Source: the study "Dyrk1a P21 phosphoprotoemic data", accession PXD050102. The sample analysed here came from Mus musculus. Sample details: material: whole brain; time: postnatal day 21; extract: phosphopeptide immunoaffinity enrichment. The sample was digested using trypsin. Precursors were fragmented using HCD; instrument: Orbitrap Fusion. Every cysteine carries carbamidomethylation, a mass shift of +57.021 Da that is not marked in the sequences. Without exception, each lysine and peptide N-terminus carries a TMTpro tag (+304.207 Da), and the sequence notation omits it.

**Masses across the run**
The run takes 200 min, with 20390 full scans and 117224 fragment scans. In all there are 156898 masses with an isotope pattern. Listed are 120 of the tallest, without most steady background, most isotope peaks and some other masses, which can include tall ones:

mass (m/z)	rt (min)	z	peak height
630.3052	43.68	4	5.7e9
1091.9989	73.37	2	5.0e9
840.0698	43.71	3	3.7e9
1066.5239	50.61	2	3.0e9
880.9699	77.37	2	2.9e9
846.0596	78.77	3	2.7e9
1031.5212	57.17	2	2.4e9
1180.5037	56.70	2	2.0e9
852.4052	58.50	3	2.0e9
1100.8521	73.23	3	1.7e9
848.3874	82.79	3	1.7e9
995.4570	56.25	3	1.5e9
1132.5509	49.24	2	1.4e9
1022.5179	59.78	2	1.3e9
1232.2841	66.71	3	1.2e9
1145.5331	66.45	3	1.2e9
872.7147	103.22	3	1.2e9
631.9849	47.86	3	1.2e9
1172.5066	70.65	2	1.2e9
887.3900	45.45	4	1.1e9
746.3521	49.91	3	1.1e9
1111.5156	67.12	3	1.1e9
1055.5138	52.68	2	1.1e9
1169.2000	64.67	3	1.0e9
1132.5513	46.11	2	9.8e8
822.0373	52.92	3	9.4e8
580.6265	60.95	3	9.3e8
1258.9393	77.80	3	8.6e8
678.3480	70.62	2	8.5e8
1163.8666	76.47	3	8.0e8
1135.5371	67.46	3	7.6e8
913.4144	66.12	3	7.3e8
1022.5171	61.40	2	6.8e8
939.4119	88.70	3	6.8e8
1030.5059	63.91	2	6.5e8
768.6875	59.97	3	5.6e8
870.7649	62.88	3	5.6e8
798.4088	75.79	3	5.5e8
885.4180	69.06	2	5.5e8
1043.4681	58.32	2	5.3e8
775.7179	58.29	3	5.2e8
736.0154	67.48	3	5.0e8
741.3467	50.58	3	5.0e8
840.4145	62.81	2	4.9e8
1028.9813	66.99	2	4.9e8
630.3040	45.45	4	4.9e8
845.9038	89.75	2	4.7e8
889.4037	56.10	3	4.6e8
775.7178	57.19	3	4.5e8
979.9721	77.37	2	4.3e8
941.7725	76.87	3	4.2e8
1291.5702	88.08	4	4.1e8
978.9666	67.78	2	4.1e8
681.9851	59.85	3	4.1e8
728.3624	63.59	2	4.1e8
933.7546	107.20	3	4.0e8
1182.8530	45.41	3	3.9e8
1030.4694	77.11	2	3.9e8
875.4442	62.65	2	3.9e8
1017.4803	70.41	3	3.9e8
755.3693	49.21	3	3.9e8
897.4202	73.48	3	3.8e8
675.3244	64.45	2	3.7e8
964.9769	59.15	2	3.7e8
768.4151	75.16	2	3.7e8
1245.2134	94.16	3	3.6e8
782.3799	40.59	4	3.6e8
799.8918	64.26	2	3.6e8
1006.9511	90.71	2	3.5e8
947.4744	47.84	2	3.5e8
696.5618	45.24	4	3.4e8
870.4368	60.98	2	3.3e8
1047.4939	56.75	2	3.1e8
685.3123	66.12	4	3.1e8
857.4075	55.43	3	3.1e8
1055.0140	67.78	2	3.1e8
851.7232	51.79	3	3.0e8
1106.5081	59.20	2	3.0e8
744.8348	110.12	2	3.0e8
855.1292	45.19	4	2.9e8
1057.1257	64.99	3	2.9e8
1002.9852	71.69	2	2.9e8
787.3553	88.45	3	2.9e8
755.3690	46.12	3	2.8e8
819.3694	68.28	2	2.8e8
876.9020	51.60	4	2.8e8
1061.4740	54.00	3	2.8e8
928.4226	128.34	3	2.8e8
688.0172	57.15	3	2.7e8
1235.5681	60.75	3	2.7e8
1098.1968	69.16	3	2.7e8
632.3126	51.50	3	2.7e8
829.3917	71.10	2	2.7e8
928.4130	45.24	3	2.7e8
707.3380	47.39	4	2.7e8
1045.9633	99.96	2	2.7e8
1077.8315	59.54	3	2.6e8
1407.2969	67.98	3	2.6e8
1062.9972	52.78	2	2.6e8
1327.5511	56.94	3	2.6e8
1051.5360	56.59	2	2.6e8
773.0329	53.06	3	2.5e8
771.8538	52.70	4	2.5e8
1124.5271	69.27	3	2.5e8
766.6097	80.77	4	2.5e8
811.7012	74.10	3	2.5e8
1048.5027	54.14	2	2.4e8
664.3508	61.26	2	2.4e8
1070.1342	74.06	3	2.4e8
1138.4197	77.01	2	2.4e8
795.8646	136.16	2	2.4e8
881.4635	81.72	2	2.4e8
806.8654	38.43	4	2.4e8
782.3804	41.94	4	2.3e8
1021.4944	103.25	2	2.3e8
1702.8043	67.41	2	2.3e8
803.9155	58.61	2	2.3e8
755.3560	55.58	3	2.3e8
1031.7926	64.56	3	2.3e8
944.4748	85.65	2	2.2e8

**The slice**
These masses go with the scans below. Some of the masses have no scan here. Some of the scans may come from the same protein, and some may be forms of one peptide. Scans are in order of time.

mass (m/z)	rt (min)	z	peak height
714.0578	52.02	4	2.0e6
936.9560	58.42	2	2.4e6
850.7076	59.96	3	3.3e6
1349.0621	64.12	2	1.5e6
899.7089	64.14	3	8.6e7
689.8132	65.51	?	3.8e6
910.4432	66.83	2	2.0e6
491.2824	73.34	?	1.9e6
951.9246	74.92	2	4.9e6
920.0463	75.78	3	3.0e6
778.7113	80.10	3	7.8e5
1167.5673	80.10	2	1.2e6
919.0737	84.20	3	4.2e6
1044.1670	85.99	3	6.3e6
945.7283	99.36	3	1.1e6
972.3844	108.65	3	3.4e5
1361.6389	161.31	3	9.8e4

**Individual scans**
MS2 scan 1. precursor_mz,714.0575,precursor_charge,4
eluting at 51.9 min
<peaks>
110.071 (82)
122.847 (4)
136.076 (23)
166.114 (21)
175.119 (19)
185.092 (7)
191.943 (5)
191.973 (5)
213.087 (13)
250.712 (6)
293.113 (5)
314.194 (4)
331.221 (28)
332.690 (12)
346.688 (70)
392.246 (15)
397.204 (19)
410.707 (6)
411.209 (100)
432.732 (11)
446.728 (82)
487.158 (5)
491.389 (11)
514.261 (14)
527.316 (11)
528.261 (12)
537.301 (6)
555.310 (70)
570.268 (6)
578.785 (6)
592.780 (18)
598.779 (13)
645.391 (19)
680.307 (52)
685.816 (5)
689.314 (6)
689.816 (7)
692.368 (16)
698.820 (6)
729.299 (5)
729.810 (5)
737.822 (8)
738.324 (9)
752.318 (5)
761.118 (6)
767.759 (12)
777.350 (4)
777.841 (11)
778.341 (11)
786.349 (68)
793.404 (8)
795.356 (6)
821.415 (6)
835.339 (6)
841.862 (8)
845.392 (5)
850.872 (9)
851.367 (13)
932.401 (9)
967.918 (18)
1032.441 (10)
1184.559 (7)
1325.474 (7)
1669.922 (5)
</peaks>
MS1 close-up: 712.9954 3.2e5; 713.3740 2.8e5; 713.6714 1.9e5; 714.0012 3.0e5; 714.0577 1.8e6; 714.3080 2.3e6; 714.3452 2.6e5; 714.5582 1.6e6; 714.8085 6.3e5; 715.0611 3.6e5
Explained peaks: 175.119 y1 +R | 331.221 y2 +R | 166.114 y2^2+ | 793.404 y6 | 397.204 y6^2+ | 729.299 y12^2+ | 835.339 y14^2+ +PD | 392.246 b1 +S | 555.310 b2 +Y | 692.368 b3 +H | 346.688 b3^2+ | 821.415 b4 +E | 411.209 b4^2+ | 446.728 b5^2+ +A | 528.261 b6^2+ +Y | 1184.559 b7 +E | 592.780 b7^2+ | 698.820 b9^2+ +PD | 314.194 y2-17 | 570.268 y10-98^2+ | 598.779 y11-98^2+ | 680.307 y12-98^2+ | 737.822 y13-98^2+ | 786.349 y14-98^2+ | 850.872 y15-98^2+ | 932.401 y16-98^2+ | 967.918 y17-98^2+ | 1032.441 y18-98^2+ | 537.301 b2-18 | 689.816 b9-18^2+ | 527.316 a2 | 185.092 internal-PS | 213.087 internal-PD | 293.113 internal-YE | 110.071 imm(H) | 136.076 imm(Y) | 738.324 y13-98^2+ M+1 | 851.367 y15-98^2+ M+1
ID: SYHEAYEPDYGGGYS(ph)PSYDRR
Confidence: confident, 98%
Source protein: Tight junction protein 2 (Tjp2, Q9Z0U1)

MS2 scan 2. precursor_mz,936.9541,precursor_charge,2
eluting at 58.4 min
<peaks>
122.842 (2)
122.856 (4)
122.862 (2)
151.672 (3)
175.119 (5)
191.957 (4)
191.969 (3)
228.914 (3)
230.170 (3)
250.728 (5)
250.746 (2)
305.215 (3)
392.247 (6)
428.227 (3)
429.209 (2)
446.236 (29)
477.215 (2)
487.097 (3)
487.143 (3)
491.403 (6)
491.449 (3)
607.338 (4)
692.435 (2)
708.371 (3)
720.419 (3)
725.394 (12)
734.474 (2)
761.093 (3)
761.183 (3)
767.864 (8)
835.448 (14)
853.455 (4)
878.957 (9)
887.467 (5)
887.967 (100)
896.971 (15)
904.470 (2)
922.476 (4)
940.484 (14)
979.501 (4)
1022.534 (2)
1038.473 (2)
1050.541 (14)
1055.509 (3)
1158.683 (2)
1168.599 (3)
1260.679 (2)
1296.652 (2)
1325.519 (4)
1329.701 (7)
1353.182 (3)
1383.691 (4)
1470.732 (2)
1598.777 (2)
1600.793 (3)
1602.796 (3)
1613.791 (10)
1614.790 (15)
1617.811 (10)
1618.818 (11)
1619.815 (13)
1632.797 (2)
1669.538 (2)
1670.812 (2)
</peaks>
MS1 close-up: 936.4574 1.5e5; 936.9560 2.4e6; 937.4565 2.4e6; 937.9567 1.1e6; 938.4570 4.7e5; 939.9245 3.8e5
Explained peaks: 175.119 y1 +R | 446.236 y4 +PSS | 1038.473 y10 | 392.247 b1 +S | 607.338 b3 +SQ | 720.419 b4 +L | 835.448 b5 +D | 922.476 b6 +S | 979.501 b7 +G | 1050.541 b8 +A | 1260.679 b10 +PL | 428.227 y4-18 | 429.209 y4-17 | 725.394 y7-98 | 853.455 y9-98 | 940.484 y10-98 | 1055.509 y11-98 | 1168.599 y12-98 | 1296.652 y13-98 | 1383.691 y14-98 | 904.470 b6-18 | 1329.701 b11-98 | 887.967 p-98^2+ | 305.215 tag ion
ID: SSQLDSGAPLS(ph)PSSR
Confidence: confident, 99%
Source protein: ubiquitinyl hydrolase 1 (Usp31, E9Q6Y8)

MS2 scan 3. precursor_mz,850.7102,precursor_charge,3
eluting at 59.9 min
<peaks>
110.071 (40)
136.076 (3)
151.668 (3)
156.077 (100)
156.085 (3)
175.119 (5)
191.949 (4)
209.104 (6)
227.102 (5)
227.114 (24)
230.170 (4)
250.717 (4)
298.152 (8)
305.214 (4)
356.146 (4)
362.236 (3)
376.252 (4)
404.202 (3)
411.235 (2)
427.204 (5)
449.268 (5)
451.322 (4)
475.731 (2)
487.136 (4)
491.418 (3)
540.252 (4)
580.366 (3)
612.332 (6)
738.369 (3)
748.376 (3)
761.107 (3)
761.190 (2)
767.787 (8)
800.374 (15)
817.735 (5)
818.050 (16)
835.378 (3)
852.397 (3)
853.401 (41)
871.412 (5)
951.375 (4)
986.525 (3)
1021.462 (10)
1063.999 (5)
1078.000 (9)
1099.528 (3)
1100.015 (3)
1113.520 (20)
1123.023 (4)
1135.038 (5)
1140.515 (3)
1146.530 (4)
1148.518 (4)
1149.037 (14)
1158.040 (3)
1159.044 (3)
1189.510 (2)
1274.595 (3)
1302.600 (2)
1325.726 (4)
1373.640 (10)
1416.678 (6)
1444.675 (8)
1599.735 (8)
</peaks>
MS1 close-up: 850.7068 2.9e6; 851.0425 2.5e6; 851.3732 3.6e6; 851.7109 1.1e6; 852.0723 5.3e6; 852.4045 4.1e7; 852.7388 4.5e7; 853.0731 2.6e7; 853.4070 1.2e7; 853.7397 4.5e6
Explained peaks: 156.077 y1 +H | 227.114 y2 +A | 298.152 y3 +A | 411.235 y4 +L | 986.525 y8 | 1373.640 y11 +EEE | 1599.735 y13 +PE | 800.374 y13^2+ | 362.236 b1 +G | 449.268 b2 +S | 612.332 b3 +Y | 951.375 b6 +GS(ph)D | 209.104 y2-18 | 738.369 b5-98 | 853.401 b6-98 | 1021.462 b15-98^2+ | 1078.000 b16-98^2+ | 1113.520 b17-98^2+ | 1149.037 b18-98^2+ | 1189.510 b18-17^2+ | 818.050 p-98^3+ | 227.102 internal-PE | 356.146 internal-PEE | 110.071 imm(H) | 136.076 imm(Y) | 305.214 tag ion
ID: GSYGS(ph)DPEEEEYRQQLAAH
Confidence: confident, 99%
Source protein: Tight junction protein 2 (Tjp2, Q9Z0U1)

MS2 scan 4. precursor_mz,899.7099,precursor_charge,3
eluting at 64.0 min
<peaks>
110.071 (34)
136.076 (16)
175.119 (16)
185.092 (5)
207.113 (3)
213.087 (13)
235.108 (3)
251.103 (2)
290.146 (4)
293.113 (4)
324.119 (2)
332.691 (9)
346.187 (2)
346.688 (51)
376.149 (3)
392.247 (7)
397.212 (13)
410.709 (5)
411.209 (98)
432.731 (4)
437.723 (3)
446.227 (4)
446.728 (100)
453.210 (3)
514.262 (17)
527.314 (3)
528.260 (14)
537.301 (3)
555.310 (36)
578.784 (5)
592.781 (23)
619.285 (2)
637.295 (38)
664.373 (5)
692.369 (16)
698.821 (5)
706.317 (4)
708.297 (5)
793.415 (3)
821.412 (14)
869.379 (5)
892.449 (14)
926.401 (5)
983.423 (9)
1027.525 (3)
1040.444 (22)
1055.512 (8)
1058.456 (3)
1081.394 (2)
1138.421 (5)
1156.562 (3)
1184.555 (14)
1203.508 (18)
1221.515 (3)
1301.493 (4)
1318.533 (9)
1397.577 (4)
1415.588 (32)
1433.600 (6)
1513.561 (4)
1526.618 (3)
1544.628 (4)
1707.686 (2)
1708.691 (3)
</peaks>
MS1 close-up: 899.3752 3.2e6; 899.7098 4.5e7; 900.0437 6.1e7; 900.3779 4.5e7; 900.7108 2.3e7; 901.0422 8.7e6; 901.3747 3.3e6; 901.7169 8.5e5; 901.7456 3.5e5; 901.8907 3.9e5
Compared with scan 1, this peptide measures about 156.09 Da lighter. The peaks in common include scan 1's b4, b4^2+, b5^2+, b6^2+, b7, b7^2+, b9^2+ and y1.
Explained peaks: 175.119 y1 +R | 290.146 y2 +D | 453.210 y3 +Y | 637.295 y5 +PS | 1081.394 y9 | 1138.421 y10 +G | 1301.493 y11 +Y | 1513.561 y13 +PD | 392.247 b1 +S | 555.310 b2 +Y | 692.369 b3 +H | 346.688 b3^2+ | 821.412 b4 +E | 411.209 b4^2+ | 892.449 b5 +A | 446.728 b5^2+ | 1055.512 b6 +Y | 528.260 b6^2+ | 1184.555 b7 +E | 592.781 b7^2+ | 698.821 b9^2+ +PD | 619.285 y5-18 | 706.317 y6-98 | 869.379 y7-98 | 926.401 y8-98 | 983.423 y9-98 | 1040.444 y10-98 | 1203.508 y11-98 | 1318.533 y12-98 | 1415.588 y13-98 | 708.297 y13-98^2+ | 1544.628 y14-98 | 1707.686 y15-98 | 537.301 b2-18 | 437.723 b5-18^2+ | 527.314 a2 | 664.373 a3 | 793.415 a4 | 1156.562 a7 | 185.092 internal-PS | 207.113 internal-AY-28 | 213.087 internal-PD | 235.108 internal-AY | 251.103 internal-SY | 293.113 internal-YE | 376.149 internal-PDY | 110.071 imm(H) | 136.076 imm(Y) | 1708.691 y15-98 M+1
ID: SYHEAYEPDYGGGYS(ph)PSYDR
Confidence: confident, 99%
Source protein: Tight junction protein 2 (Tjp2, Q9Z0U1)

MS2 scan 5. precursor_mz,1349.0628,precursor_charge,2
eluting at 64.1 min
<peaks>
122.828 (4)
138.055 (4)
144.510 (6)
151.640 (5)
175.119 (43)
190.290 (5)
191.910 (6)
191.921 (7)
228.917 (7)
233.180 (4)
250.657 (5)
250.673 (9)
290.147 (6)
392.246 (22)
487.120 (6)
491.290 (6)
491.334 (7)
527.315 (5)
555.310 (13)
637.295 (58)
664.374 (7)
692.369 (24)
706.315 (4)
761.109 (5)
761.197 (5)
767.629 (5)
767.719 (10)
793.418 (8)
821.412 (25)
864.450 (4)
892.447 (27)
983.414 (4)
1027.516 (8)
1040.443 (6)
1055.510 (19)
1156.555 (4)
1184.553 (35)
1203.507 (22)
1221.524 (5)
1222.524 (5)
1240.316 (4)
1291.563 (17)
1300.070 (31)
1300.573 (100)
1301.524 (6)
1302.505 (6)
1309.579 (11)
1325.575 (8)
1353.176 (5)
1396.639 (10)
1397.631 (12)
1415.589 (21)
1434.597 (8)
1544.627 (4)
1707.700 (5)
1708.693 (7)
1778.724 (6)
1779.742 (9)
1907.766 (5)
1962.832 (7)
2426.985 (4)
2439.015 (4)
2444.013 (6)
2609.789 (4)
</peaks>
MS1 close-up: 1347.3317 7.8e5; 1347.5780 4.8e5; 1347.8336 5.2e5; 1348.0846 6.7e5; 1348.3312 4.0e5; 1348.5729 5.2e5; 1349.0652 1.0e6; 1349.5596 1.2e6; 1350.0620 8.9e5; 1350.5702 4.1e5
Same neutral mass as scan 4, in a different charge state and at about the same time. Recurring here: that scan's b3, b4, b5, b6, b7, y1, y2 and y5.
Explained peaks: 175.119 y1 +R | 290.147 y2 +D | 637.295 y5 +PSY | 392.246 b1 +S | 555.310 b2 +Y | 692.369 b3 +H | 821.412 b4 +E | 892.447 b5 +A | 1055.510 b6 +Y | 1184.553 b7 +E | 1396.639 b9 +PD | 706.315 y6-98 | 983.414 y9-98 | 1040.443 y10-98 | 1203.507 y11-98 | 1415.589 y13-98 | 1544.627 y14-98 | 1707.700 y15-98 | 1778.724 y16-98 | 1907.766 y17-98 | 1962.832 b15-98 | 527.315 a2 | 664.374 a3 | 793.418 a4 | 864.450 a5 | 1027.516 a6 | 1156.555 a7 | 1300.070 p-98^2+ | 1397.631 b9 M+1 | 1708.693 y15-98 M+1 | 1779.742 y16-98 M+1
ID: SYHEAYEPDYGGGYS(ph)PSYDR
Confidence: confident, 99%
Source protein: Tight junction protein 2 (Tjp2, Q9Z0U1)

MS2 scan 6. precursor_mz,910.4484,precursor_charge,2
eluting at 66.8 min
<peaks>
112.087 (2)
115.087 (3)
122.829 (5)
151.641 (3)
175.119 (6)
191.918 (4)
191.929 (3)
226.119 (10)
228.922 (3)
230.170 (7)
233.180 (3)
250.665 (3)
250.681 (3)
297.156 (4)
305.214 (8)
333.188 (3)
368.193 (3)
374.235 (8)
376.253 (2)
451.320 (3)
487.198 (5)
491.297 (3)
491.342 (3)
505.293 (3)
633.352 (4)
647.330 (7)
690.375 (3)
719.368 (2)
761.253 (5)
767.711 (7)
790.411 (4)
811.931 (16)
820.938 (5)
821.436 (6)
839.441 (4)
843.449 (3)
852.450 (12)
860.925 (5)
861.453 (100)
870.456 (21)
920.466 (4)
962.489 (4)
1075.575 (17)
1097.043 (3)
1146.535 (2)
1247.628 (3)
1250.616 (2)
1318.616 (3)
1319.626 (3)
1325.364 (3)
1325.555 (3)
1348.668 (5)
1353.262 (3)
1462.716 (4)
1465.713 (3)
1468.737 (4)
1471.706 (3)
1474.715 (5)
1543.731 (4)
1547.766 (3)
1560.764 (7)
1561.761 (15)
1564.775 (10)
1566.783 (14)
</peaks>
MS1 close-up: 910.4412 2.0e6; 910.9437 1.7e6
Explained peaks: 175.119 y1 +R | 333.188 y3 +AS | 719.368 y7 | 790.411 y8 +A | 861.453 y9 +A | 962.489 y10 +T | 1075.575 y11 +I | 1247.628 y13 +GD | 1348.668 y14 +T | 647.330 b4-98 | 112.087 imm(R-17) | 305.214 tag ion
ID: S(ph)TGDITAAGVTEASR
Confidence: confident, 99%
Source protein: Tight junction protein 2 (Tjp2, Q9Z0U1)

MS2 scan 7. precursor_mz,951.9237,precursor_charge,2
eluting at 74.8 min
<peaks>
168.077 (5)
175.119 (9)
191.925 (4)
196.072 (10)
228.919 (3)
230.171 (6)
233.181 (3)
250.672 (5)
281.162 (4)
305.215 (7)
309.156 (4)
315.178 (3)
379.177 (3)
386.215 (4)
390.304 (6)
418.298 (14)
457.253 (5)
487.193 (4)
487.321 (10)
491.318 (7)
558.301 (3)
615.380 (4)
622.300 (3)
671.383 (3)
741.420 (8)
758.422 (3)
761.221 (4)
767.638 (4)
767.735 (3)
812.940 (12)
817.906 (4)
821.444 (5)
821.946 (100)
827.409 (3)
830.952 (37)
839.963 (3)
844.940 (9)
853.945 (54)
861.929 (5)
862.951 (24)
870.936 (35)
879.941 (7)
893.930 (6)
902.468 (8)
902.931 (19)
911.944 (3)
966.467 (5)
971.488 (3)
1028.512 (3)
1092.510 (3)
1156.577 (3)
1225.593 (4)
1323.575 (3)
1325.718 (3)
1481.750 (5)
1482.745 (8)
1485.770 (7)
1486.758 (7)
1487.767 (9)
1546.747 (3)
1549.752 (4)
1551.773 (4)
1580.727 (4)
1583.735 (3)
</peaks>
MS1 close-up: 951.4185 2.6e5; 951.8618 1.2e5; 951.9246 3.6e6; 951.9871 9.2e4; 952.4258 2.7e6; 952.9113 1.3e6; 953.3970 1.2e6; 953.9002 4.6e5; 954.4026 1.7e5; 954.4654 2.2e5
Explained peaks: 175.119 y1 +R | 379.177 y3 +GM(ox) | 622.300 y6 +TAA | 966.467 y10 | 418.298 b1 +L | 315.178 y3-64 | 386.215 y4-64 | 457.253 y5-64 | 558.301 y6-64 | 671.383 y7-64 | 902.468 y10-64 | 1092.510 y12-98 | 487.321 b2-98 | 615.380 b3-98 | 390.304 a1 | 902.931 p-98^2+ | 305.215 tag ion
ID: LS(ph)QGS(ph)GSSITAAGM(ox)R
Confidence: probable, 85%
Source protein: Ras/Rap GTPase-activating protein SynGAP (Syngap1, F6SEU4)

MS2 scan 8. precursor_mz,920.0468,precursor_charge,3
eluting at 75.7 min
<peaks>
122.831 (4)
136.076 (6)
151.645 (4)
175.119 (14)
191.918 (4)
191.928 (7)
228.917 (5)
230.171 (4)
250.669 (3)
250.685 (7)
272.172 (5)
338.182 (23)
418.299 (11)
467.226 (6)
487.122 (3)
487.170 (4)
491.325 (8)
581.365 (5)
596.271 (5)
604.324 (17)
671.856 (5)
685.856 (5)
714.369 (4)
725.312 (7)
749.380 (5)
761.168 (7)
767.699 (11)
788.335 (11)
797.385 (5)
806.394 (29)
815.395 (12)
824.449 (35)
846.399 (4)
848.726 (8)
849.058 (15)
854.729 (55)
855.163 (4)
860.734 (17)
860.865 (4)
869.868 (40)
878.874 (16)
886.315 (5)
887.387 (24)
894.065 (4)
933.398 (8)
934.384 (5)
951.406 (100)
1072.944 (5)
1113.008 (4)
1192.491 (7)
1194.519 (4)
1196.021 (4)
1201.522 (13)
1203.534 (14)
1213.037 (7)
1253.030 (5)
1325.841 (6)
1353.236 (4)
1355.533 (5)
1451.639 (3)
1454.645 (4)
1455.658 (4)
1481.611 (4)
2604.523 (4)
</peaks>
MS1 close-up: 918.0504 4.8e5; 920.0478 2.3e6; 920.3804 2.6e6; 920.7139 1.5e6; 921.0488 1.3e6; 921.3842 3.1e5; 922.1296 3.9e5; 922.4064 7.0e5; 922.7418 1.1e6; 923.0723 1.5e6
Explained peaks: 175.119 y1 +R | 338.182 y2 +Y | 467.226 y3 +E | 596.271 y4 +E | 725.312 y5 +E | 951.406 y7 +PE | 418.299 b1 +L | 581.365 b2 +Y | 824.449 b4 +QD | 933.398 y7-18 | 934.384 y7-17 | 1192.491 y10-98 | 1355.533 y11-98 | 604.324 b8-98^2+ | 1451.639 b9-17 | 685.856 b9-98^2+ | 714.369 b10-98^2+ | 1072.944 b15-18^2+ | 887.387 p-98^3+ | 136.076 imm(Y)
ID: LYQDTRGS(ph)YGS(ph)DPEEEEYR
Confidence: likely, 75%
Could also be: LYQDT(ph)RGSYGS(ph)DPEEEEYR - unlikely, 25%
These differ only in where the modification sits.
Source protein: Tight junction protein 2 (Tjp2, Q9Z0U1)

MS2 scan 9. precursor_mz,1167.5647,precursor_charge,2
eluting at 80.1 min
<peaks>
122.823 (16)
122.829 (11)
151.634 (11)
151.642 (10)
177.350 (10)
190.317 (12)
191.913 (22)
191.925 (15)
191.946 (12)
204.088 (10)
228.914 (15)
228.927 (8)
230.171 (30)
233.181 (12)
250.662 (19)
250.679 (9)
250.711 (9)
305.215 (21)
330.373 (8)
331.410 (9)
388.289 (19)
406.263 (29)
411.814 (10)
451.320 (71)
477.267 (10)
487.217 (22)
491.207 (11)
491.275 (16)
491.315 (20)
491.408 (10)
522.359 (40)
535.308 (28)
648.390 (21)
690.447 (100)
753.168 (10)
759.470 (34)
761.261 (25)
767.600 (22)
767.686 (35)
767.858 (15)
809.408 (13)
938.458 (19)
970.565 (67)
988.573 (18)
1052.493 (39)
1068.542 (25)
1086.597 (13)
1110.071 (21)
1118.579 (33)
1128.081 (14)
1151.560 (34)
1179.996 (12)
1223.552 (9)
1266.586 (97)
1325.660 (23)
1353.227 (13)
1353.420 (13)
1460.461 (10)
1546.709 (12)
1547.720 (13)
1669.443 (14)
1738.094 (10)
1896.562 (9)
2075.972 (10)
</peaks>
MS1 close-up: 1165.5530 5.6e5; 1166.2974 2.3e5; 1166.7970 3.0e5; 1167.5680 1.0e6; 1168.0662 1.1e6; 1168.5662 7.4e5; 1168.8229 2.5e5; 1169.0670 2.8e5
Explained peaks: 451.320 y1 +K | 522.359 y2 +A | 690.447 y4 +PA | 1068.542 y7 +PNS(ph) | 406.263 b1 +T | 535.308 b2 +E | 648.390 b3 +L | 1052.493 b6 +CEN(deam) | 1151.560 b7 +V | 1266.586 b8 +D | 759.470 y5-98 | 970.565 y7-98 | 1546.709 b11-98 | 1118.579 p-98^2+ | 305.215 tag ion | 1547.720 b11-98 M+1
ID: TELCEN(deam)VDPNS(ph)PAAK
Confidence: probable, 90%
Source protein: Metabotropic glutamate receptor 7 (Grm7, Q68ED2)

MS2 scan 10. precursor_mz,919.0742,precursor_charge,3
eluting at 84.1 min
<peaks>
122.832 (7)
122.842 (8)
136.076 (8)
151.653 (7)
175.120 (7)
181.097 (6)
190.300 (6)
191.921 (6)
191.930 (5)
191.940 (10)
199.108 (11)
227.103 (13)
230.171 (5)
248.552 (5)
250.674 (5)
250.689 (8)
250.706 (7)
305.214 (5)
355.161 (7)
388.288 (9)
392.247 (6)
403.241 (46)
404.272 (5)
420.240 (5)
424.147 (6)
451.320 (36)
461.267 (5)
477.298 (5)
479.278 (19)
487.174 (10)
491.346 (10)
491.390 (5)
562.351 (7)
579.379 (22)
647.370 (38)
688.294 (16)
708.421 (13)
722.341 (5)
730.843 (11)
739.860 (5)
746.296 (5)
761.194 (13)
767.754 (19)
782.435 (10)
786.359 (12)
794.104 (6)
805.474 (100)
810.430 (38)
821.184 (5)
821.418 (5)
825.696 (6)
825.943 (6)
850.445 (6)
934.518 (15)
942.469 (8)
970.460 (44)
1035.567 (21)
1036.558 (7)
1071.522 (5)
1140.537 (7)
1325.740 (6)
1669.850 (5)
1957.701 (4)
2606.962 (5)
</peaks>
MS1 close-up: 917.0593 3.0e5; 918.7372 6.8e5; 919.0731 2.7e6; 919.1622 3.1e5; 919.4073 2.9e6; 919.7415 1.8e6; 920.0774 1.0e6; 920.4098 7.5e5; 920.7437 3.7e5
Explained peaks: 451.320 y1 +K | 579.379 y2 +Q | 708.421 y3 +E | 805.474 y4 +P | 403.241 y4^2+ | 934.518 y5 +E | 1035.567 y6 +T | 392.247 b1 +S | 479.278 b2 +S | 647.370 b4 +PA | 810.430 b5 +Y | 970.460 b6 +C | 562.351 y2-17 | 461.267 b2-18 | 1140.537 b8-98 | 782.435 a5 | 942.469 a6 | 199.108 internal-EP-28 | 227.103 internal-EP | 355.161 internal-PEQ | 136.076 imm(Y) | 305.214 tag ion
ID: SSPAYCTS(ph)SS(ph)DITEPEQK
Confidence: unlikely, 35%
Could also be: SSPAYCTS(ph)S(ph)SDITEPEQK - unlikely, 35%; SSPAYCTSS(ph)S(ph)DITEPEQK - unlikely, 25%
These differ only in where the modification sits.
Source protein: Ras/Rap GTPase-activating protein SynGAP (Syngap1, F6SEU4)

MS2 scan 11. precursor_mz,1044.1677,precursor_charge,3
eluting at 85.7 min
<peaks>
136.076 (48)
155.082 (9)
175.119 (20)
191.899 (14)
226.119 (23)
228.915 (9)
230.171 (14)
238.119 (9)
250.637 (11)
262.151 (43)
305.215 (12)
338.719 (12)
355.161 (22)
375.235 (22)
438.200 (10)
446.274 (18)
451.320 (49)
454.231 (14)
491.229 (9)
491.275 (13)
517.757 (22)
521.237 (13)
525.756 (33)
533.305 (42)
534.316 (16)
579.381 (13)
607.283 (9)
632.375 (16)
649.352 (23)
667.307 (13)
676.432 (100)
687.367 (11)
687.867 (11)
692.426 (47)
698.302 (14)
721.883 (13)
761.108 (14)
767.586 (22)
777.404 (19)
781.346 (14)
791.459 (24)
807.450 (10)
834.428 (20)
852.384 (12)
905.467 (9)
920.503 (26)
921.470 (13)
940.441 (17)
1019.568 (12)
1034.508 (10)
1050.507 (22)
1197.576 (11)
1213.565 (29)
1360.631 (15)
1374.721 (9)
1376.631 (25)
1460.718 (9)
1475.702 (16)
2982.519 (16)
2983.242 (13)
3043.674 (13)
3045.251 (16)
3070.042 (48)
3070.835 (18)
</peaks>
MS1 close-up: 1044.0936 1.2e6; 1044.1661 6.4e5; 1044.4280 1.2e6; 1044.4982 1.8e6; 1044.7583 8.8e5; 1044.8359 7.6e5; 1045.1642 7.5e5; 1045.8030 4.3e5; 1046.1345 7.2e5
Explained peaks: 175.119 y1 +R | 262.151 y2 +S | 1034.508 y9 | 517.757 y9^2+ | 1197.576 y10 +Y | 533.305 b2 +NN | 632.375 b3 +V | 136.076 imm(Y) | 305.215 tag ion
ID: NNVY(ph)VMSPNASVCLYSPLAEQFSR
Confidence: unlikely, 35%
Source protein: GATOR1 complex protein NPRL3 (Nprl3, Q8VIJ8), if the peptide is right

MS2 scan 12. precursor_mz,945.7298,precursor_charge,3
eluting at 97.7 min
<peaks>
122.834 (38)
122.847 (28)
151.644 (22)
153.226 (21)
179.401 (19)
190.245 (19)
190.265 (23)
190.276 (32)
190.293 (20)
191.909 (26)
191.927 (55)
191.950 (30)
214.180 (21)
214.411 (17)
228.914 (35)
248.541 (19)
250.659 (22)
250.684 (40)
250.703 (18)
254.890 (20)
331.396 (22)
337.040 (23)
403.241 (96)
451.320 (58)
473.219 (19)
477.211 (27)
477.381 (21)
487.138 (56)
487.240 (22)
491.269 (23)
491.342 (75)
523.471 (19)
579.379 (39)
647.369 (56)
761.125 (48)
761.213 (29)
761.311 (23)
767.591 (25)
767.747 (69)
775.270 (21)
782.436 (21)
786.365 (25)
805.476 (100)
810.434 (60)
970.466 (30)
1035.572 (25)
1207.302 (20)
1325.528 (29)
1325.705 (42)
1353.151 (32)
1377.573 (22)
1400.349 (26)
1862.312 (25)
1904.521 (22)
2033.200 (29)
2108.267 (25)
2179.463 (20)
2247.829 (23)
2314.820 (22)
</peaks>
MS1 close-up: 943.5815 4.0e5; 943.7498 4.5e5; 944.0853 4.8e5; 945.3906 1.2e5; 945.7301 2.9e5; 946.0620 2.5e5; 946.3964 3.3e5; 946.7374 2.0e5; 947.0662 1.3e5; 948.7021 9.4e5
Explained peaks: 451.320 y1 +K | 579.379 y2 +Q | 805.476 y4 +PE | 403.241 y4^2+ | 1035.572 y6 +TE | 647.369 b4 | 810.434 b5 +Y | 970.466 b6 +C | 782.436 a5
ID: SSPAYCTS(ph)S(ph)S(ph)DITEPEQK
Confidence: unlikely, 25%
Could also be: SSPAYCT(ph)S(ph)S(ph)SDITEPEQK - unlikely, 20%; SSPAYCT(ph)S(ph)SS(ph)DITEPEQK - unlikely, 20%; SSPAYCT(ph)SS(ph)S(ph)DITEPEQK - unlikely, 15%
These differ only in where the modification sits.
Source protein: Ras/Rap GTPase-activating protein SynGAP (Syngap1, F6SEU4)

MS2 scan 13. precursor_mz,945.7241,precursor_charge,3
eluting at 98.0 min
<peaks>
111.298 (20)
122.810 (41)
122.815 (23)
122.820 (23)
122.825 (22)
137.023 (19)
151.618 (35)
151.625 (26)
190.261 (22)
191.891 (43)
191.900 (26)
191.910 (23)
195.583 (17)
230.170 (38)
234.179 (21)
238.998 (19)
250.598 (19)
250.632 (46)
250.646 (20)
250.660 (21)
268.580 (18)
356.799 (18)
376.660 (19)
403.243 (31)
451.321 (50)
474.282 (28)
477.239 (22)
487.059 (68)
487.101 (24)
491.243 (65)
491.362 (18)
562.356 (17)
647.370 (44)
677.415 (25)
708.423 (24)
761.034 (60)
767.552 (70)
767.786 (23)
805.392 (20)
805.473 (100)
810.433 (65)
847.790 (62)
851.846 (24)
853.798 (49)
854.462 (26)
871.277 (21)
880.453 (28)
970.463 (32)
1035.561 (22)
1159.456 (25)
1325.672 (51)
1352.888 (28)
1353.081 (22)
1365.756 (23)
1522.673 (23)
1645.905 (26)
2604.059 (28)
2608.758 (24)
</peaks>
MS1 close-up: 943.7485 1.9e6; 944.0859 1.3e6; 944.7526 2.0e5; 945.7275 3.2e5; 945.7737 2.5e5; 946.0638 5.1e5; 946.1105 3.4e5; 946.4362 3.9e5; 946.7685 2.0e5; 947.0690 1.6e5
Explained peaks: 451.321 y1 +K | 708.423 y3 +EQ | 805.473 y4 +P | 403.243 y4^2+ | 1035.561 y6 +TE | 647.370 b4 | 810.433 b5 +Y | 970.463 b6 +C | 562.356 y2-17
ID: SSPAYCTS(ph)S(ph)S(ph)DITEPEQK
Confidence: unlikely, 25%
Could also be: SSPAYCT(ph)S(ph)S(ph)SDITEPEQK - unlikely, 20%; SSPAYCT(ph)S(ph)SS(ph)DITEPEQK - unlikely, 20%; SSPAYCT(ph)SS(ph)S(ph)DITEPEQK - unlikely, 20%
These differ only in where the modification sits.
Source protein: Ras/Rap GTPase-activating protein SynGAP (Syngap1, F6SEU4)

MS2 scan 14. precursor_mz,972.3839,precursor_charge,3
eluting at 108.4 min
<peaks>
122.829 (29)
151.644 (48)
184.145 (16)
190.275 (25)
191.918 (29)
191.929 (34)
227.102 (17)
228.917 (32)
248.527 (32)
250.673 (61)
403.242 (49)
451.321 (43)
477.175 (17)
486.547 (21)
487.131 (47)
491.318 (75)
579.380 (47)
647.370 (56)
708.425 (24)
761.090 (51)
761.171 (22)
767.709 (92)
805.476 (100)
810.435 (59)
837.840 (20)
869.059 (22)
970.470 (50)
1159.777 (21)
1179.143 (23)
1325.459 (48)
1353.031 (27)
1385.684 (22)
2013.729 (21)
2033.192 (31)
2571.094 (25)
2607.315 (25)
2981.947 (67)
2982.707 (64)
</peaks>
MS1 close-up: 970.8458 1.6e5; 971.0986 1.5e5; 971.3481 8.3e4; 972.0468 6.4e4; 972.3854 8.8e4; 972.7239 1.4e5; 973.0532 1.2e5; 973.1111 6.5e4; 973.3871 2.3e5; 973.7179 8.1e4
Explained peaks: 451.321 y1 +K | 579.380 y2 +Q | 708.425 y3 +E | 805.476 y4 +P | 403.242 y4^2+ | 647.370 b4 | 810.435 b5 +Y | 970.470 b6 +C
ID: SSPAYCTS(ph)S(ph)S(ph)DIT(ph)EPEQK
Confidence: possible, 45%
Could also be: SSPAYCT(ph)S(ph)SS(ph)DIT(ph)EPEQK - unlikely, 10%; SSPAYCT(ph)S(ph)S(ph)SDIT(ph)EPEQK - unlikely, 10%; SSPAYCT(ph)SS(ph)S(ph)DIT(ph)EPEQK - unlikely, 10%
These differ only in where the modification sits.
Source protein: Ras/Rap GTPase-activating protein SynGAP (Syngap1, F6SEU4), if the peptide is right

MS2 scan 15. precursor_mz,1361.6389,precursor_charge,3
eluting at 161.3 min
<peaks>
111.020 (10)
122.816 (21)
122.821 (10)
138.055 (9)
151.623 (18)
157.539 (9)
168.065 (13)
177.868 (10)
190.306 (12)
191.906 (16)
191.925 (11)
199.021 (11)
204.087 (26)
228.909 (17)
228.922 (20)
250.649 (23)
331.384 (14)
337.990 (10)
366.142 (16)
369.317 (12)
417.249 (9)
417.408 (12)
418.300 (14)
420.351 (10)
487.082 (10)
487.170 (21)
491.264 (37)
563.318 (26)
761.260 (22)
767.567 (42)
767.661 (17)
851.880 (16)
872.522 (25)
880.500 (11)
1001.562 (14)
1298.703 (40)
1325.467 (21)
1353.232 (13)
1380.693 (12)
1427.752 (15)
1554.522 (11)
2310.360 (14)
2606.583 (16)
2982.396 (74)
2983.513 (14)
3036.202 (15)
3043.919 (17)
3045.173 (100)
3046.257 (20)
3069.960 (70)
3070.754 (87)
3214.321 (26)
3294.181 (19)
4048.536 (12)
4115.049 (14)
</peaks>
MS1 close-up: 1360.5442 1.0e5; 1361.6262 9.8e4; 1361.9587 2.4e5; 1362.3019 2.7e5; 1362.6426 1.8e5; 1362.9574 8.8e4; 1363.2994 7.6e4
Explained peaks: 563.318 y5 | 872.522 y8 +PLV | 1001.562 y9 +E | 1298.703 y12 +PAE | 1427.752 y13 +E | 418.300 b1 +L | 880.500 b5
ID: LISDFEDT(ph)DGEGGAYTDNELEEPAEEPLVSSITR
Confidence: unlikely, 25%
Could also be: LISDFEDTDGEGGAY(ph)TDNELEEPAEEPLVSSITR - unlikely, 20%; LIS(ph)DFEDTDGEGGAYTDNELEEPAEEPLVSSITR - unlikely, 15%
These differ only in where the modification sits.
Source protein: Tight junction protein 2 (Tjp2, Q9Z0U1), if the peptide is right

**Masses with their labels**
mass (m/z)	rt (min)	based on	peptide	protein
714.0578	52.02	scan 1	SYHEAYEPDYGGGYS(ph)PSYDRR	Tjp2
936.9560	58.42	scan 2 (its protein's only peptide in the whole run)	SSQLDSGAPLS(ph)PSSR	Usp31 (rests on one peptide)
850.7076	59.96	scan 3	GSYGS(ph)DPEEEEYRQQLAAH	Tjp2
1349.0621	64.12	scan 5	SYHEAYEPDYGGGYS(ph)PSYDR	Tjp2
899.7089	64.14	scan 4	SYHEAYEPDYGGGYS(ph)PSYDR	Tjp2
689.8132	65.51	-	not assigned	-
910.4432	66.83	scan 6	S(ph)TGDITAAGVTEASR	Tjp2
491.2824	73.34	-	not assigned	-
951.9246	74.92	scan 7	LS(ph)QGS(ph)GSSITAAGM(ox)R	Syngap1
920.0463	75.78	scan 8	LYQDTRGS(ph)YGS(ph)DPEEEEYR (site uncertain)	Tjp2
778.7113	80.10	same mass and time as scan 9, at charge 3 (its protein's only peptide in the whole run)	TELCEN(deam)VDPNS(ph)PAAK	Grm7 (rests on one peptide)
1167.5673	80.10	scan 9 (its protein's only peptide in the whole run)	TELCEN(deam)VDPNS(ph)PAAK	Grm7 (rests on one peptide)
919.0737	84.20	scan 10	SSPAYCTS(ph)SS(ph)DITEPEQK (site uncertain)	Syngap1
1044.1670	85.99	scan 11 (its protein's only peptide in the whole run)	NNVY(ph)VMSPNASVCLYSPLAEQFSR (only a guess)	Nprl3, if the peptide is right (rests on one peptide)
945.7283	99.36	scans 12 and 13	SSPAYCTS(ph)S(ph)S(ph)DITEPEQK (site uncertain)	Syngap1
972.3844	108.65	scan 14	SSPAYCTS(ph)S(ph)S(ph)DIT(ph)EPEQK (only a guess)	Syngap1, if the peptide is right
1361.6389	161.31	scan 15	LISDFEDT(ph)DGEGGAYTDNELEEPAEEPLVSSITR (only a guess)	Tjp2, if the peptide is right

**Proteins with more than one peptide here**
- Scans 1, 3, 4, 5, 6 and 8: 5 peptides of Tight junction protein 2 (Tjp2, Q9Z0U1). These scans cover residues 225-245, 441-455 and 1126-1150 of its 1167 residues. Scan 15 may belong here too.
- Scans 7, 10, 12 and 13: 2 peptides of Ras/Rap GTPase-activating protein SynGAP (Syngap1, F6SEU4). These scans cover residues 816-833 and 891-905 of its 1340 residues. Scan 14 may belong here too.